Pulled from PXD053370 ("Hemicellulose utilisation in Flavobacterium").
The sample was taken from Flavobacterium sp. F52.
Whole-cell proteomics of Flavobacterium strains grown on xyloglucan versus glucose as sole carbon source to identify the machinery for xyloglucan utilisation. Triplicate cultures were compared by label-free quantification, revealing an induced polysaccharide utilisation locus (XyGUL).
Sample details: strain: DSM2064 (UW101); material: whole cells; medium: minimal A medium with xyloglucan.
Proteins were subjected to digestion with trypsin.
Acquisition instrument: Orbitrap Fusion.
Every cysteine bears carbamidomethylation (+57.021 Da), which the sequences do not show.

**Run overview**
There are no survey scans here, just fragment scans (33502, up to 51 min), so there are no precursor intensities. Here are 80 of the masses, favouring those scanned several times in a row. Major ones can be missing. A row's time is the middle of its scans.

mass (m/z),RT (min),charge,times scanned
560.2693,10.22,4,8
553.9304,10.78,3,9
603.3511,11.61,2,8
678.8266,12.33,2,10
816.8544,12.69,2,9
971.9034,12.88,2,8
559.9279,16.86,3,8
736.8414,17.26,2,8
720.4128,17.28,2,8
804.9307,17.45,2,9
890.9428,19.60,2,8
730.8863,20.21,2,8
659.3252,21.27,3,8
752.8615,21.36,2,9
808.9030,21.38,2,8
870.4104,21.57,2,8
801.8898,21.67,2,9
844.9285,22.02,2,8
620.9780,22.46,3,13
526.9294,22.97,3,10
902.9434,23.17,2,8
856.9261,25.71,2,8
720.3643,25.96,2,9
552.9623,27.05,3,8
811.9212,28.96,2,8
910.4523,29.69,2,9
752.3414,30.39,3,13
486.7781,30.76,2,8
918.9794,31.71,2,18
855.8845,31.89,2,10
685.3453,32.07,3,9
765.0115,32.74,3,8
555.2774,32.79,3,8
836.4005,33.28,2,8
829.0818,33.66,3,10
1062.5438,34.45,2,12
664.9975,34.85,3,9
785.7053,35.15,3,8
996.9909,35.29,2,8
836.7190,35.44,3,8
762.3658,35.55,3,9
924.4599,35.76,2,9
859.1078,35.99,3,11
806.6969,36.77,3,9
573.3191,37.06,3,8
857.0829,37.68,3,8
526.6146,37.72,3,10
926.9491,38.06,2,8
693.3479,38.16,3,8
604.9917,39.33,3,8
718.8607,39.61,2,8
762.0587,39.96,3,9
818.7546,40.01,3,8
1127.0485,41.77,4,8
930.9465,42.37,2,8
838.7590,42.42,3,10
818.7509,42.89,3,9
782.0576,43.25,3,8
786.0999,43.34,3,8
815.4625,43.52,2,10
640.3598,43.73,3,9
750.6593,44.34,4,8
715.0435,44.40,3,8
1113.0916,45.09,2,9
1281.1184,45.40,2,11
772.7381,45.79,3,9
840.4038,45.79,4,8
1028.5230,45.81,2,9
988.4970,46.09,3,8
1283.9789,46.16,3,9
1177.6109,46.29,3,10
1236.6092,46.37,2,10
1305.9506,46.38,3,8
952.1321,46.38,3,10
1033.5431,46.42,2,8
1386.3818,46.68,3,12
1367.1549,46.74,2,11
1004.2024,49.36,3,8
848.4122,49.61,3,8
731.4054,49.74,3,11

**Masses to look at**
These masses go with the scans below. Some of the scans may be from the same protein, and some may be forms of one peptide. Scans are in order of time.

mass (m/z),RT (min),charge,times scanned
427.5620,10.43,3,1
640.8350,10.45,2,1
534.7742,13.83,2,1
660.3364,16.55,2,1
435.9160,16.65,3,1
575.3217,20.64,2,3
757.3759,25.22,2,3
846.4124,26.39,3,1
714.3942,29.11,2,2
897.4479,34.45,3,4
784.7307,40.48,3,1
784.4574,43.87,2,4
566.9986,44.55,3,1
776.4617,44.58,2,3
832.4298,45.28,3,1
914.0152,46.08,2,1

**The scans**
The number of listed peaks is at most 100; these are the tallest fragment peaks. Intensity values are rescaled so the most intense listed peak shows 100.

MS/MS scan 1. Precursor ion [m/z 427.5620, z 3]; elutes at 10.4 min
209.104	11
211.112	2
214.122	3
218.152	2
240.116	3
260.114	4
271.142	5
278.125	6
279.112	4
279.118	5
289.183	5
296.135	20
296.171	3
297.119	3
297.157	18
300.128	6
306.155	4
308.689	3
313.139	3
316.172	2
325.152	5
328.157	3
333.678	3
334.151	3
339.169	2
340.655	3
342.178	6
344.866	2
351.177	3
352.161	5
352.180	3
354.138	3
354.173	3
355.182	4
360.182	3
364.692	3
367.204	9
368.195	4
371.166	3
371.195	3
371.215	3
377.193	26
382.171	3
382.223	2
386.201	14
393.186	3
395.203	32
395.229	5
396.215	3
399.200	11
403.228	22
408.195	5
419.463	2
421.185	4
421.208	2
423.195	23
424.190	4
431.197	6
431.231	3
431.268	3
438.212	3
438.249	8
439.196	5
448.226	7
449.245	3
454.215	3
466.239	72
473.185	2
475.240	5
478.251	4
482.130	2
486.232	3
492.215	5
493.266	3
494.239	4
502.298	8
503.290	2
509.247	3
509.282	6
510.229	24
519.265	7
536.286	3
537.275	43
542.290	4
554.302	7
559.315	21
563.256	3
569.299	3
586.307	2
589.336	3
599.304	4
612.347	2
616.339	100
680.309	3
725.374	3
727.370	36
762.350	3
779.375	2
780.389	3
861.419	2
Call: AHSVAAQGGVNAAK, 99%
Protein: succinate dehydrogenase (NU08_1907, A0A444VZQ2, Flavobacterium anhuiense)
Labelled peaks:
y7	616.339
b5	466.239
b6	537.275
y8-NH3	727.370
b4	395.203
b4-H2O	377.193
y4	403.228
y6	559.315
b3	296.135
y4-NH3	386.201
b2	209.104
a4	367.204
y5	502.298
b5-H2O	448.226
b6-H2O	519.265
b3-H2O	278.125
a6	509.282
int. QGGV	342.178
y3	289.183
y6-NH3	542.290
y7-NH3	599.304
int. AAQG	328.157
y11^2+	493.266
b9-NH3	762.350
b9	779.375
b10-NH3	861.419
y2	218.152

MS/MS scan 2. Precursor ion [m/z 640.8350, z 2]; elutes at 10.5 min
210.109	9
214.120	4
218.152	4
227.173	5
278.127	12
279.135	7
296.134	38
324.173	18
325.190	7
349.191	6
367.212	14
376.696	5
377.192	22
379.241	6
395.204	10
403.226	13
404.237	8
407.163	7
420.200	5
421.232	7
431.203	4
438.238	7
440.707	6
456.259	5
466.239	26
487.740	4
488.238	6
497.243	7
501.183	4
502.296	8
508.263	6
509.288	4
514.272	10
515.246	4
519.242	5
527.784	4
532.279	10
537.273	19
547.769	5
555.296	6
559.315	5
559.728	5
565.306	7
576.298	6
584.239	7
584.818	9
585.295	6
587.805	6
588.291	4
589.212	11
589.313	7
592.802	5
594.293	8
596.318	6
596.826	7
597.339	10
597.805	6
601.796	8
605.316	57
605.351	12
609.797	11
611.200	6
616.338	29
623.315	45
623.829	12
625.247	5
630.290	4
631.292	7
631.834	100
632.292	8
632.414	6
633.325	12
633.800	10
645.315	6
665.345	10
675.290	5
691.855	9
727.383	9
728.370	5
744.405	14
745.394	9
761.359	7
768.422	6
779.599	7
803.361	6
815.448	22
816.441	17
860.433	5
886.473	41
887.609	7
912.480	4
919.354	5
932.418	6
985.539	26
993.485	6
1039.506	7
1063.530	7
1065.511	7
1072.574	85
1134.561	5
Same neutral mass as scan 1, in a different charge state and at about the same time. Shared peaks include scan 1's b4, b5, b6, y2, y4, y5, y6 and y7.
Call: AHSVAAQGGVNAAK, 99%
Protein: succinate dehydrogenase (NU08_1907, A0A444VZQ2, Flavobacterium anhuiense)
Labelled peaks:
precursor-H2O^2+	631.834
y12	1072.574
y13^2+	605.316
y10	886.473
b3	296.134
y7	616.338
b5	466.239
y11	985.539
b4-H2O	377.192
y9	815.448
b6	537.273
b7-H2O^2+	324.173
y8	744.405
y4	403.226
b3-H2O	278.127
b4	395.204
b7	665.345
y8-NH3	727.383
y5	502.296
b9-H2O	761.359
b12	1063.530
y13-H2O^2+	596.318
b11-NH3^2+	488.238
b10-H2O	860.433
b13	1134.561
y6	559.315
y2	218.152
b11-H2O^2+	487.740
int. VN	214.120
y12-H2O^2+	527.784

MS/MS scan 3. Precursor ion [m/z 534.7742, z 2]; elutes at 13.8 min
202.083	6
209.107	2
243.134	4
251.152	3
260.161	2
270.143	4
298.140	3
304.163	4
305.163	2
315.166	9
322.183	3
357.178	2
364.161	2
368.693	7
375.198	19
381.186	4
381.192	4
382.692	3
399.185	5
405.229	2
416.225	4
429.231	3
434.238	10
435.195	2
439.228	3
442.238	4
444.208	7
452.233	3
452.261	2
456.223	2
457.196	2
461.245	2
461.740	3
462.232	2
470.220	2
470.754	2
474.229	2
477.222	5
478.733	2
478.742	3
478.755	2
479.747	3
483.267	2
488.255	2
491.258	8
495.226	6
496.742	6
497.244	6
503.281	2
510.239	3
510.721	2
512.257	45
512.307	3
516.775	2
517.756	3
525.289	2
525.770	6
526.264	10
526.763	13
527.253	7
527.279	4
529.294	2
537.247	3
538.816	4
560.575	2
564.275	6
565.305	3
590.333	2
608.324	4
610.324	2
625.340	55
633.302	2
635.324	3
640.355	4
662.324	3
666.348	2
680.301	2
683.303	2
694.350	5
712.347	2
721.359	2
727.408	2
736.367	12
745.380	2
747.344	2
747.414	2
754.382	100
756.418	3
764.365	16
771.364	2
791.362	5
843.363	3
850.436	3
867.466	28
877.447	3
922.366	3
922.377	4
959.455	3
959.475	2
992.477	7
Call: SNIELHAER, 99%
Labelled peaks:
y6	754.382
y5	625.340
y4	512.257
y7	867.466
y3	375.198
precursor-NH3^2+ isotope	526.763
y6-H2O	736.367
precursor-NH3^2+	526.264
y7^2+	434.238
b3	315.166
y8^2+	491.258
b4	444.208
y6-H2O^2+	368.693
precursor-H2O^2+	525.770
y4-NH3	495.226
b2	202.083
b6	694.350
y2	304.163
int. IE	243.134
int. LH	251.152
y7-NH3	850.436
b3-NH3	298.140
int. NIE	357.178

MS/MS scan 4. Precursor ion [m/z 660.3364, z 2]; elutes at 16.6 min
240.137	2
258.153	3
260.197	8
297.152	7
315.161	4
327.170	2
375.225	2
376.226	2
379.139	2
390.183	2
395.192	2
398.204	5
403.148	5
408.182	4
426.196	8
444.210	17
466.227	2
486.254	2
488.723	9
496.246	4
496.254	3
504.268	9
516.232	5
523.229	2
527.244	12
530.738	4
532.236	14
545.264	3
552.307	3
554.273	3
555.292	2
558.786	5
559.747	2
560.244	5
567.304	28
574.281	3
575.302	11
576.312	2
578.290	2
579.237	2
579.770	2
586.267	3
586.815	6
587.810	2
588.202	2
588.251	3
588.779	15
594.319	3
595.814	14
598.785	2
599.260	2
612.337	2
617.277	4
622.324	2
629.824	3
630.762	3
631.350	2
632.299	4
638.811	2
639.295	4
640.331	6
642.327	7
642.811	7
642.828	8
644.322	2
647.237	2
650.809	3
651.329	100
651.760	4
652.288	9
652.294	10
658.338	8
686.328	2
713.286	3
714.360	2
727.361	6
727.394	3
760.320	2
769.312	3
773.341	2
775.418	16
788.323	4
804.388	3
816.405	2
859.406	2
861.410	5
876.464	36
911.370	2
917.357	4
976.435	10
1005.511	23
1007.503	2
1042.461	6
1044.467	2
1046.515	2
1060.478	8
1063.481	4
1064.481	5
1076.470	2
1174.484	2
Call: EGKETISAEDLK, 99%
Labelled peaks:
precursor-H2O^2+	651.329
y8	876.464
y10^2+	567.304
y9	1005.511
b4	444.210
y7	775.418
y11^2+	595.814
b5-H2O	527.244
y5	575.302
y4	504.268
b10	1060.478
b4-H2O	426.196
b6	658.338
y2	260.197
b3-H2O	297.152
b10-H2O	1042.461
y11-H2O^2+	586.815
b7-H2O	727.361
b6-H2O	640.331
y10-NH3^2+	558.786
int. SAED	403.148
b3	315.161
b10^2+	530.738
b5	545.264
b11-H2O^2+	578.290
b8	816.405
y3	375.225
y6-H2O	644.322
y4-H2O	486.254
Probably co-isolated: GSLSDGHDYIEK [z=2] - b8 769.312, y6 804.388, y7 861.410, y8 976.435

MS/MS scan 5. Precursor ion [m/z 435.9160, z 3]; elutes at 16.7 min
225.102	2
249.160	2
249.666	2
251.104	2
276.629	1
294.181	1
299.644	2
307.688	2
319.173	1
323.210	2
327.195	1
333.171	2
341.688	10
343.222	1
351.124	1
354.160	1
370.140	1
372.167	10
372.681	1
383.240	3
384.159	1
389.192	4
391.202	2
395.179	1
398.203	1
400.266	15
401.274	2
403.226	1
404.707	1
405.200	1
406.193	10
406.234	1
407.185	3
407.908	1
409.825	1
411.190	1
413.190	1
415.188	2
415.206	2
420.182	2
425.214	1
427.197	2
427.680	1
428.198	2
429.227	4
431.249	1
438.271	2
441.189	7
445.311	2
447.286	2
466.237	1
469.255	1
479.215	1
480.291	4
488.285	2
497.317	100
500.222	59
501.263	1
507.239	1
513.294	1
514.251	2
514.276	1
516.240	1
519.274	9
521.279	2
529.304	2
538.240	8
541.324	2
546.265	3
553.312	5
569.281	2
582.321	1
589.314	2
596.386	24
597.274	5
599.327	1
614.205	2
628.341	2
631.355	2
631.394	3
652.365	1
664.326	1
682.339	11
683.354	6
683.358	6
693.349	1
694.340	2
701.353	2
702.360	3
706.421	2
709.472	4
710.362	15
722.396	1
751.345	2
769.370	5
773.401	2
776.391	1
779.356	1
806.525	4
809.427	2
Call: SHFQPIVPPKR, 99%
Protein: Uncharacterized protein (NU08_0623, A0A444W1X1, Flavobacterium anhuiense)
Labelled peaks:
y4	497.317
b4	500.222
y5	596.386
y3	400.266
b6	710.362
b3	372.167
b5	597.274
y4-NH3	480.291
y6	709.472
y7	806.525
y3-NH3	383.240
b2	225.102
b7	809.427
y4^2+	249.160
int. QPIV	438.271
a5	569.281
y9^2+	541.324
int. VPP	294.181
int. HFQ	413.190
b3-H2O	354.160

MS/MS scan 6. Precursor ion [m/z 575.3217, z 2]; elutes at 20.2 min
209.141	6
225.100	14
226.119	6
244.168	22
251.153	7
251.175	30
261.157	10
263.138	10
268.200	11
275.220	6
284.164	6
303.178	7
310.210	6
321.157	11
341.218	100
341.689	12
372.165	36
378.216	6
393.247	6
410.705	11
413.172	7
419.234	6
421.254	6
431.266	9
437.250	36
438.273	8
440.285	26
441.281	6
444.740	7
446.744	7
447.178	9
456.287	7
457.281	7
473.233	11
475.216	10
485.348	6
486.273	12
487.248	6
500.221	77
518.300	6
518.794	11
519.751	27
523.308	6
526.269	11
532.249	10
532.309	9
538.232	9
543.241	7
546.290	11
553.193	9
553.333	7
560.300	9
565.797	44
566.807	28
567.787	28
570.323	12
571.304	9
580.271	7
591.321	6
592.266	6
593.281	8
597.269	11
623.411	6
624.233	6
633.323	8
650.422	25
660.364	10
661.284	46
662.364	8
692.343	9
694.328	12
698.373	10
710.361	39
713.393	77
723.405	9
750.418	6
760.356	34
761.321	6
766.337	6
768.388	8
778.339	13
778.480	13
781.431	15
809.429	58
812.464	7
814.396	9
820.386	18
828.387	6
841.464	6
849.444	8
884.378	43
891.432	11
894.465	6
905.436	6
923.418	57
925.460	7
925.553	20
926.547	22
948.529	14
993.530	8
Compared with scan 5, the neutral mass is about 156.10 Da lighter. The peaks in common include scan 5's b2, b3, b4, b5, b6 and b7. Shifted by that mass: scan 5's y3 to 244.168 (y2 here), y4 to 341.218 (y3 here), y5 to 440.285 (y4 here), y7 to 650.422 (y6 here).
Call: SHFQPIVPPK, 99%
Protein: Uncharacterized protein (NU08_0623, A0A444W1X1, Flavobacterium anhuiense)
Labelled peaks:
y3	341.218
b4	500.221
b7	809.429
b6	710.361
b3	372.165
precursor-NH3^2+	566.807
y4	440.285
y6	650.422
y2	244.168
y8	925.553
a7	781.431
b2	225.100
y7	778.480
int. FQPI	486.273
b5	597.269
b6-H2O	692.343
int. QPIV	438.273
b8-H2O^2+	444.740
int. PIV	310.210

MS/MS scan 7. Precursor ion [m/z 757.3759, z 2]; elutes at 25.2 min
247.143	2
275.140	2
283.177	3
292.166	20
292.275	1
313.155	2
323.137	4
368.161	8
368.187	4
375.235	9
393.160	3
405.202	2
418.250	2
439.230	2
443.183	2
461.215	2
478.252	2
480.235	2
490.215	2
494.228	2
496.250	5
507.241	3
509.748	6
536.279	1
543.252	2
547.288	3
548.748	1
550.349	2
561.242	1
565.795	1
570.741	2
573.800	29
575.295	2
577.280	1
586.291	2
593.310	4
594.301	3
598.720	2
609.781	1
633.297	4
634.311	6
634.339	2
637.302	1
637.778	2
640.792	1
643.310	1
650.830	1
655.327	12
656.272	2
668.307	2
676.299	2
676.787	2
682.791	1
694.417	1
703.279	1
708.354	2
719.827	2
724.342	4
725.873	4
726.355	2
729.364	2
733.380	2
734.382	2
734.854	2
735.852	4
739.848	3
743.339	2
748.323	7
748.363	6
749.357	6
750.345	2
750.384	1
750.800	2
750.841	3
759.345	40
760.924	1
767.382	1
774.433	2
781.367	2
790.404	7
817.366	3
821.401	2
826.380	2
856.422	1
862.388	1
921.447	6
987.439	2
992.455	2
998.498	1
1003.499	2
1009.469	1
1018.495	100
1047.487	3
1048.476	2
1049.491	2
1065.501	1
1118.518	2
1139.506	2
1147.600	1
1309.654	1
Call: GFYKPMGVSGDSLR, 99%
Protein: Uncharacterized protein (NU08_0623, A0A444W1X1, Flavobacterium anhuiense)
Labelled peaks:
y10	1018.495
y11^2+	573.800
int. YK	292.166
y12^2+	655.327
y3	375.235
b3	368.161
y8	790.404
y6	634.311
precursor-H2O^2+	748.363
y10^2+	509.748
y9	921.447
b4	496.250
b5	593.310
b6	724.342
y5	547.288
b4-H2O	478.252
b5-H2O	575.295
b7	781.367
int. FYK	439.230
y7	733.380
b11	1139.506
y12	1309.654

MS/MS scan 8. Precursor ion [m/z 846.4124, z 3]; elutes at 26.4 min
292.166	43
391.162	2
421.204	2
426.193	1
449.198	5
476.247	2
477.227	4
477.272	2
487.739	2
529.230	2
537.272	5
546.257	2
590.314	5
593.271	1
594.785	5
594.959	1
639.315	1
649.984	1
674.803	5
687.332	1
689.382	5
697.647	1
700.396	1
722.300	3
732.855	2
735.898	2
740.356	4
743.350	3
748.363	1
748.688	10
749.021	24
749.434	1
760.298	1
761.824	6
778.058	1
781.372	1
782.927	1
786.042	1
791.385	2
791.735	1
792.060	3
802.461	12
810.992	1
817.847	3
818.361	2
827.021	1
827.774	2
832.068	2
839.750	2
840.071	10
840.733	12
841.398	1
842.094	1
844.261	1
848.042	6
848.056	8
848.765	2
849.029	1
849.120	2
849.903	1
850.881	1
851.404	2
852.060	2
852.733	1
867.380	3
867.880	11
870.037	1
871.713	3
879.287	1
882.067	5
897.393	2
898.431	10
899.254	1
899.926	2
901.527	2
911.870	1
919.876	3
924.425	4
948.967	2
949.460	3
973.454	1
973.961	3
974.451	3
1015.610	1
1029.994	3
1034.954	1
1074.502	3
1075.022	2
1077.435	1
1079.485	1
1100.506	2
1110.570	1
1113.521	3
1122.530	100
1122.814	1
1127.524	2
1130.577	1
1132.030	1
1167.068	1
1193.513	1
Call: no peptide assigned
Seems to contain ions of: YKPSYTPHVDCGDNVIVINSEK [z=3] - b2 292.166, b4 476.247, y4 477.227, y5 590.314, b5 639.315, y6 689.382, b6 740.356, y7 802.461

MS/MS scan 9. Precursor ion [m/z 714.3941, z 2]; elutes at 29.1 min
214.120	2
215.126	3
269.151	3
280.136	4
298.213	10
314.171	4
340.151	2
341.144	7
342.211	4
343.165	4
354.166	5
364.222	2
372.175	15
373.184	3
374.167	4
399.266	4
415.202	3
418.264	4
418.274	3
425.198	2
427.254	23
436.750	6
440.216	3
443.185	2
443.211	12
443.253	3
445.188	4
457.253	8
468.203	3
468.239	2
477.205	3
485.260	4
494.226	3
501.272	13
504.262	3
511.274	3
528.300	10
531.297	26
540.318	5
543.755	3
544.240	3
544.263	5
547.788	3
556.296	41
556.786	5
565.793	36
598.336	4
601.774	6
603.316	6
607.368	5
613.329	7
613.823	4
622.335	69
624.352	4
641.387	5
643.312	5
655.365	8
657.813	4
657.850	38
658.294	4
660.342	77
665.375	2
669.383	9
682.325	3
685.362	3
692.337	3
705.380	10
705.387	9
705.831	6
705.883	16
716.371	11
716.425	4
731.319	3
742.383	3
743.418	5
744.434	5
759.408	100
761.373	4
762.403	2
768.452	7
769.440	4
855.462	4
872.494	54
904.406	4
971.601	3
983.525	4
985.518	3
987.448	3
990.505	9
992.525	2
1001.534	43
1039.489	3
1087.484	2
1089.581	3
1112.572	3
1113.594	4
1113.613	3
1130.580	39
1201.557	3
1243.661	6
Call: LAIEEIVENNKR, 99%
Protein: Uncharacterized protein (NU08_0623, A0A444W1X1, Flavobacterium anhuiense)
Labelled peaks:
y6	759.408
y5	660.342
y10^2+	622.335
y7	872.494
y8	1001.534
b5	556.296
y9	1130.580
y11^2+	657.850
y9^2+	565.793
y4	531.297
b4	427.254
precursor-NH3^2+	705.883
int. IEE	372.175
y8^2+	501.272
int. AIEE	443.211
a5	528.300
b3	298.213
b6	669.383
precursor-H2O^2+	705.387
b7	768.452
y10-H2O^2+	613.329
y7^2+	436.750
y10	1243.661
y5-NH3	643.312
y9-H2O^2+	556.786
a6	641.387
int. IEE-H2O	354.166
y7-NH3	855.462
int. AIE	314.171
y8-H2O	983.525
int. IEEI	485.260
y10-NH3^2+	613.823
y6-NH3	742.383
y9-H2O	1112.572

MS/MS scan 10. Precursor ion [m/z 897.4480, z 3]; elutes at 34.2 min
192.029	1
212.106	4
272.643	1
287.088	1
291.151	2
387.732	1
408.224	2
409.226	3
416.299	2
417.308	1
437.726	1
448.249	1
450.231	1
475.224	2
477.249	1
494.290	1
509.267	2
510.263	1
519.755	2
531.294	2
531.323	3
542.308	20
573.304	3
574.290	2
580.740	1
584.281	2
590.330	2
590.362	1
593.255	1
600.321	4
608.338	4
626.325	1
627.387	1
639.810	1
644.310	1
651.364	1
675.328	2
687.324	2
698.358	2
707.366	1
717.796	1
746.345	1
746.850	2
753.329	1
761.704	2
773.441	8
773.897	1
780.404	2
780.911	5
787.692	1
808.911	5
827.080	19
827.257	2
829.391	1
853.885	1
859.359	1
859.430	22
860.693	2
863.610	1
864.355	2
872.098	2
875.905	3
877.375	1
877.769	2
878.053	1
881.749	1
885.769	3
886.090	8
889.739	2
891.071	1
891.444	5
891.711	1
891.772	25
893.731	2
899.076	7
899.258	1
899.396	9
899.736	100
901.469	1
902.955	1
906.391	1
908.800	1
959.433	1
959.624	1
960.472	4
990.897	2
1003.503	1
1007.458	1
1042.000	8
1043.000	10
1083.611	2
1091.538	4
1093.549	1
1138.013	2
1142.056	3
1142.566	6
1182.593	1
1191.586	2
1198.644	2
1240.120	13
Call: NPPVTVYDTSGPYTDPNVEIDIRK, 99%
Labelled peaks:
precursor-NH3^3+	891.772
y23^3+	859.430
y9^2+	542.308
y22^3+	827.080
y22^2+	1240.120
y6	773.441
y18^2+	1042.000
y20^2+ isotope	1142.566
y14^2+	808.911
precursor-H2O^3+	891.444
y19^2+	1091.538
b2	212.106
y17^2+	960.472
b6	608.338
y4	531.323
y20^2+	1142.056
b6-H2O	590.330
y9	1083.611
y13^2+	780.404
b5	509.267
y10	1198.644
b3-H2O	291.151
y21^2+	1191.586
b4	408.224
y3	416.299
int. PVTVYD	675.328
y5-NH3	627.387
y16^2+	902.955
y21-H2O^2+	1182.593

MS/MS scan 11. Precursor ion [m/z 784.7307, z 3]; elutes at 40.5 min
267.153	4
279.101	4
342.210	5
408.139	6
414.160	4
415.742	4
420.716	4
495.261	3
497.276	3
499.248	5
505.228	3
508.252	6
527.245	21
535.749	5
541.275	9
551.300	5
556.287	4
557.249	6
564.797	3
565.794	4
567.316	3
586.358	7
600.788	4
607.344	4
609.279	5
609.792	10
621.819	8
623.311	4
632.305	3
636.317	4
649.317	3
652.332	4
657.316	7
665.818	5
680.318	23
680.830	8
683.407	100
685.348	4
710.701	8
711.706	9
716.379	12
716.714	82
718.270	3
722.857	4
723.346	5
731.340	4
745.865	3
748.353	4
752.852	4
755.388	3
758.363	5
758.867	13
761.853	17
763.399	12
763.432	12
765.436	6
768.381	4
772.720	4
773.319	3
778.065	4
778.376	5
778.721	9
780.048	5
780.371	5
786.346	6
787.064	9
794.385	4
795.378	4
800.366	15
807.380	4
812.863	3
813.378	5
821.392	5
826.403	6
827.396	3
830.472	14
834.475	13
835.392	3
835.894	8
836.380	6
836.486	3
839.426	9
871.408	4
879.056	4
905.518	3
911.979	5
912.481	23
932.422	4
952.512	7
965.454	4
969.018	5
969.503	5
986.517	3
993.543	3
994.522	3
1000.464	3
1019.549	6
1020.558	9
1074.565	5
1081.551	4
Call: FFRPGYAIEYDYFPPTQLK, 90%
Labelled peaks:
y6	683.407
b11^2+	680.318
b12^2+	761.853
y7	830.472
b7	839.426
b9^2+	541.275
precursor-H2O^3+	778.721
b8	952.512
y5	586.358
int. EYD	408.139
y6^2+	342.210
b9	1081.551
b6	768.381
y10^2+	636.317
y7^2+	415.742
b12-H2O^2+	752.852
a2	267.153
y8^2+	497.276
y8	993.543
b13^2+	835.392
Probably co-isolated: SDPNIGKNPM(+15.99)FLNAAGVFDVVK [z=3] - b4 414.160, b5 527.245, y5 607.344, y7 763.432, b8 826.403, y8 834.475, y10 1019.549

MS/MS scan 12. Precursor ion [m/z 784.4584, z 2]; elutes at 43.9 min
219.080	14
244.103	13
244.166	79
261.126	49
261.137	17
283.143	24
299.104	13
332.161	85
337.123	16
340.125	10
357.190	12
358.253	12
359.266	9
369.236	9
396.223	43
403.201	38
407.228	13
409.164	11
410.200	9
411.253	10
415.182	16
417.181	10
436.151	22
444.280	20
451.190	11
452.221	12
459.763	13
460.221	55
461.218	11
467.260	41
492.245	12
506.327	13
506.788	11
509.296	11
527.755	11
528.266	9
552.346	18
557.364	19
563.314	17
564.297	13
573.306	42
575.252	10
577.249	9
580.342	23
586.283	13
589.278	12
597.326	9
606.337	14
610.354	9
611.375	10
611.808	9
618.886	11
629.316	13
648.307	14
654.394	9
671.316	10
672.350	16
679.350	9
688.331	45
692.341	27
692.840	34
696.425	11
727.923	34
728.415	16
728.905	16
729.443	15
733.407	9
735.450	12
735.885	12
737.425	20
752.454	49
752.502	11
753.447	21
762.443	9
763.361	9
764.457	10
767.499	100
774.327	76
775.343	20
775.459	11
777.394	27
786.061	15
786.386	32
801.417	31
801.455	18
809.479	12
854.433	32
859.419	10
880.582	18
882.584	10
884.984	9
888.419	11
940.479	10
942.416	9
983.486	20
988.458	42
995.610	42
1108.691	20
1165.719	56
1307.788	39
Call: IM(+15.99)AAGLDIPLLSIPK, 99%
Labelled peaks:
y7	767.499
b3	332.161
y2	244.166
y11	1165.719
b5	460.221
precursor-CH4SO^2+	752.454
b2	261.126
b7	688.331
b5-CH4SO	396.223
y9	995.610
b6	573.306
y13	1307.788
b4	403.201
y14^2+	727.923
b8	801.417
y10	1108.691
y4	444.280
y5	557.364
y8	880.582
y12^2+	618.886
precursor-H2O^2+	775.459
y13^2+	654.394

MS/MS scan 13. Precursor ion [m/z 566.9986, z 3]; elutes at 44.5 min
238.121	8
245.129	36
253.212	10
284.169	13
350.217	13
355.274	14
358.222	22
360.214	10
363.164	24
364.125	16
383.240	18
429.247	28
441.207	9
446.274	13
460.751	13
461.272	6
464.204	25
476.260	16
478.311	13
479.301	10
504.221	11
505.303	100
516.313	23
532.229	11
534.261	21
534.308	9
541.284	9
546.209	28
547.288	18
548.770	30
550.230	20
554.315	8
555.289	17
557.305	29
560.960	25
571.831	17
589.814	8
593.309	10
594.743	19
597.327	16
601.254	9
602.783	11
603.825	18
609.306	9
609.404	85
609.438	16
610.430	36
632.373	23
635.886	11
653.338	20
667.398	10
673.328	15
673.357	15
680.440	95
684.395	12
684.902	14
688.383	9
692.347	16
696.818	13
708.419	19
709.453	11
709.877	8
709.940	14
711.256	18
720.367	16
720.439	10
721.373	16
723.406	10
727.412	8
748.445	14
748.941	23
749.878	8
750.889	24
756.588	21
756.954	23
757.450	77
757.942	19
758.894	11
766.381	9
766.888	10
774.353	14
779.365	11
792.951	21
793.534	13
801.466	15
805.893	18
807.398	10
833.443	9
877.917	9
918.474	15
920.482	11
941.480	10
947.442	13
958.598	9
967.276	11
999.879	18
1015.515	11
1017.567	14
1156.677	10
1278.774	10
Call: VSPFIAQYLAIIVHK, 99%
Labelled peaks:
y6	680.440
y5	609.404
y12^2+	708.419
y3	383.240
y2	284.169
y4-H2O	478.311
y9-NH3^2+	534.308

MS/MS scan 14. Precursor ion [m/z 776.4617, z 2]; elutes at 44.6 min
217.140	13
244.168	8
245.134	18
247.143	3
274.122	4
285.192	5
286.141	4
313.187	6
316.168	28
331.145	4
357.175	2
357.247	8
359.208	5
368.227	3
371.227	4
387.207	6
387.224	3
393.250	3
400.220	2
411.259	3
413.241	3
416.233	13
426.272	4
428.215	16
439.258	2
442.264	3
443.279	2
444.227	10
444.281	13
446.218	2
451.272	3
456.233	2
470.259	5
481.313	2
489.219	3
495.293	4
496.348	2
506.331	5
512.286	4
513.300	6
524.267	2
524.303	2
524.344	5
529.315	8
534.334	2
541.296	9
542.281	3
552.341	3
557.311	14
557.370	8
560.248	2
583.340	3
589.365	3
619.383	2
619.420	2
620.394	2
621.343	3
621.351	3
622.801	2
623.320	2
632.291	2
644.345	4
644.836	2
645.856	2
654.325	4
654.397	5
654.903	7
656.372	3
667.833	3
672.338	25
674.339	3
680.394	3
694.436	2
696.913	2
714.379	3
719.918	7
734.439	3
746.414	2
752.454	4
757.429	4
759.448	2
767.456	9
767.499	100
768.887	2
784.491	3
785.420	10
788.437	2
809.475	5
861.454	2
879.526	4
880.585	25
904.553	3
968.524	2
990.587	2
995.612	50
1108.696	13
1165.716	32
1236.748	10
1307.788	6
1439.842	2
Compared with scan 12, this peptide measures about 15.99 Da lighter. Recurring here: scan 12's y5, y7, y8, y9, y10, y11, y13 and y13^2+. Shifted by that mass: scan 12's b2 to 245.134, b3 to 316.168, b4 to 387.207, b5 to 444.227, b6 to 557.311.
Call: IMAAGLDIPLLSIPK, 99%
Labelled peaks:
y7	767.499
y9	995.612
y11	1165.716
b3	316.168
b7	672.338
y8	880.585
b2	245.134
b6	557.311
a5	416.233
y10	1108.696
y4	444.281
b5	444.227
b8	785.420
y12	1236.748
precursor-H2O^2+	767.456
y2	244.168
a6	529.315
y5	557.370
y3	357.247
y13^2+ isotope	654.903
y14^2+	719.918
b4	387.207
int. AAGL	313.187
y13	1307.788
int. PLLSI	524.344
y13^2+	654.397
a4	359.208
a7	644.345
int. MAAG	331.145
int. MAA	274.122
b7-H2O	654.325
a8	757.429
int. GLD	286.141
y4-H2O	426.272
int. PLLS	411.259
int. AGLD	357.175

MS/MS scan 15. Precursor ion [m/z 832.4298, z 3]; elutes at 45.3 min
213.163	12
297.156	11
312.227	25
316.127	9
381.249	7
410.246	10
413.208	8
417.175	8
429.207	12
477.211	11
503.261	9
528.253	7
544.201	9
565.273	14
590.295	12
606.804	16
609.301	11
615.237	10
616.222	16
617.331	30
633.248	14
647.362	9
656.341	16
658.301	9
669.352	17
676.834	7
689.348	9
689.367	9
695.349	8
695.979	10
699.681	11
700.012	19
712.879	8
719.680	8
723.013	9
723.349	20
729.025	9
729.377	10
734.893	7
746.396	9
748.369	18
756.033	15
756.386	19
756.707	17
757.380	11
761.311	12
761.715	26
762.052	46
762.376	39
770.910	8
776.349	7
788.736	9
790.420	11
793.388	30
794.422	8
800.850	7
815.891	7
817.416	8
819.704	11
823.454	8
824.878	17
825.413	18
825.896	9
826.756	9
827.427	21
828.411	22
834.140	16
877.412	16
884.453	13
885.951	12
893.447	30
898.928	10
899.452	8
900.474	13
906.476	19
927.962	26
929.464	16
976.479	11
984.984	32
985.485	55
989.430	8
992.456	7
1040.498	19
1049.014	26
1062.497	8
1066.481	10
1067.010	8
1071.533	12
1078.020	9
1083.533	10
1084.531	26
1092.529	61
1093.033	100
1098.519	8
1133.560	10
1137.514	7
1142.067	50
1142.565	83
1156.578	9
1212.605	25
Call: IVVSQNSLDDIVGYVHSFDLFK, 99%
Labelled peaks:
b20-NH3^2+	1093.033
y20^2+ isotope	1142.565
y19^2+	1092.529
y17^2+ isotope	985.485
y20^2+	1142.067
y20^3+ isotope	762.052
y17^2+	984.984
y7	893.447
y18^2+	1049.014
y16^2+	927.962
y20^3+	761.715
b3	312.227
y10	1212.605
y6	756.386
y18-NH3^2+	1040.498
y5	669.352
y10^2+	606.804
y11^2+	656.341
y15^2+	884.453
int. VSQN	429.207
b2	213.163
b10	1071.533
y17-NH3^2+	976.479
y20-NH3^2+	1133.560
y19-H2O^2+	1083.533
precursor-NH3^3+	826.756
y12^2+	712.879
b8-H2O	823.454
b4-H2O	381.249

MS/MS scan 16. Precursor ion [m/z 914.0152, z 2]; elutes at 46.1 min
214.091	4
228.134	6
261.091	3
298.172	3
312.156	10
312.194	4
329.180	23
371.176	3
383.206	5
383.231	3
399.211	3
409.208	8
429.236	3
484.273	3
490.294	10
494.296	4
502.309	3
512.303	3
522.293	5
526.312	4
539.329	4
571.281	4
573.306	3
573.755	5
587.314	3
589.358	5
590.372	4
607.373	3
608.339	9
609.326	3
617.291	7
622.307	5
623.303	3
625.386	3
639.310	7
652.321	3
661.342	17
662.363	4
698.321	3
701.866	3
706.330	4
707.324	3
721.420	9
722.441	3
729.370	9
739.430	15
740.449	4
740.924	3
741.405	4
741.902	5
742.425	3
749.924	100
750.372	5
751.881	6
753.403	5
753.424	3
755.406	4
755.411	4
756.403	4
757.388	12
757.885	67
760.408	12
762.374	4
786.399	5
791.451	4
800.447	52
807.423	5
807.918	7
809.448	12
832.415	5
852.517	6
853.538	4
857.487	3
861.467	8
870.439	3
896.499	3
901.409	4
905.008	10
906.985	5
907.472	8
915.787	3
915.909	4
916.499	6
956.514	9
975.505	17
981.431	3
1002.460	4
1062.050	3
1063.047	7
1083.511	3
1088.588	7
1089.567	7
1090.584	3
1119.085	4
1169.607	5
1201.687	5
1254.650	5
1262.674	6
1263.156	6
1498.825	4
Call: NITPLSLLNTVSNELAK, 99%
Protein: DNA 3'-5' helicase (addA, A0AAC9D213, Flavobacterium anhuiense)
Labelled peaks:
y14^2+	749.924
y15^2+	800.447
b3	329.180
y9	975.505
y6	661.342
b7	739.430
y7	760.408
b3-NH3	312.156
precursor-H2O^2+	905.008
b6-H2O	608.339
b7-H2O	721.420
y8	861.467
b4-NH3	409.208
y10	1088.588
b2	228.134
b8	852.517
y11	1201.687
y14-NH3^2+ isotope	741.902
b5-NH3	522.293
y14-NH3^2+	741.405
b5	539.329
y15-H2O^2+	791.451
y14	1498.825
y14-H2O^2+	740.924
b6-NH3	609.326

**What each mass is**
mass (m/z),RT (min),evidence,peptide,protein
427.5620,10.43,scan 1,AHSVAAQGGVNAAK,succinate dehydrogenase (A0A444VZQ2)
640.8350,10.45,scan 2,AHSVAAQGGVNAAK,succinate dehydrogenase (A0A444VZQ2)
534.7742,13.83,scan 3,SNIELHAER,-
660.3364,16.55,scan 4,EGKETISAEDLK,-
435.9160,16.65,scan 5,SHFQPIVPPKR,Uncharacterized protein (A0A444W1X1)
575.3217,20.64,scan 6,SHFQPIVPPK,Uncharacterized protein (A0A444W1X1)
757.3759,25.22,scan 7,GFYKPMGVSGDSLR,Uncharacterized protein (A0A444W1X1)
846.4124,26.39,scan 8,unknown,-
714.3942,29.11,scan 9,LAIEEIVENNKR,Uncharacterized protein (A0A444W1X1)
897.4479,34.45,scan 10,NPPVTVYDTSGPYTDPNVEIDIRK,-
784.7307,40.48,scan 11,FFRPGYAIEYDYFPPTQLK,-
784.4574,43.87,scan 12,IM(+15.99)AAGLDIPLLSIPK,-
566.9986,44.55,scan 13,VSPFIAQYLAIIVHK,-
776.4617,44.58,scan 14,IMAAGLDIPLLSIPK,-
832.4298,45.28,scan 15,IVVSQNSLDDIVGYVHSFDLFK,-
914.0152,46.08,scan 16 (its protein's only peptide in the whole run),NITPLSLLNTVSNELAK,addA (rests on one peptide)

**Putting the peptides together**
- Scans 5, 6, 7 and 9: 4 peptides of Uncharacterized protein (NU08_0623, A0A444W1X1, Flavobacterium anhuiense). These scans cover residues 41-54, 106-116 and 234-245 of its 567 residues.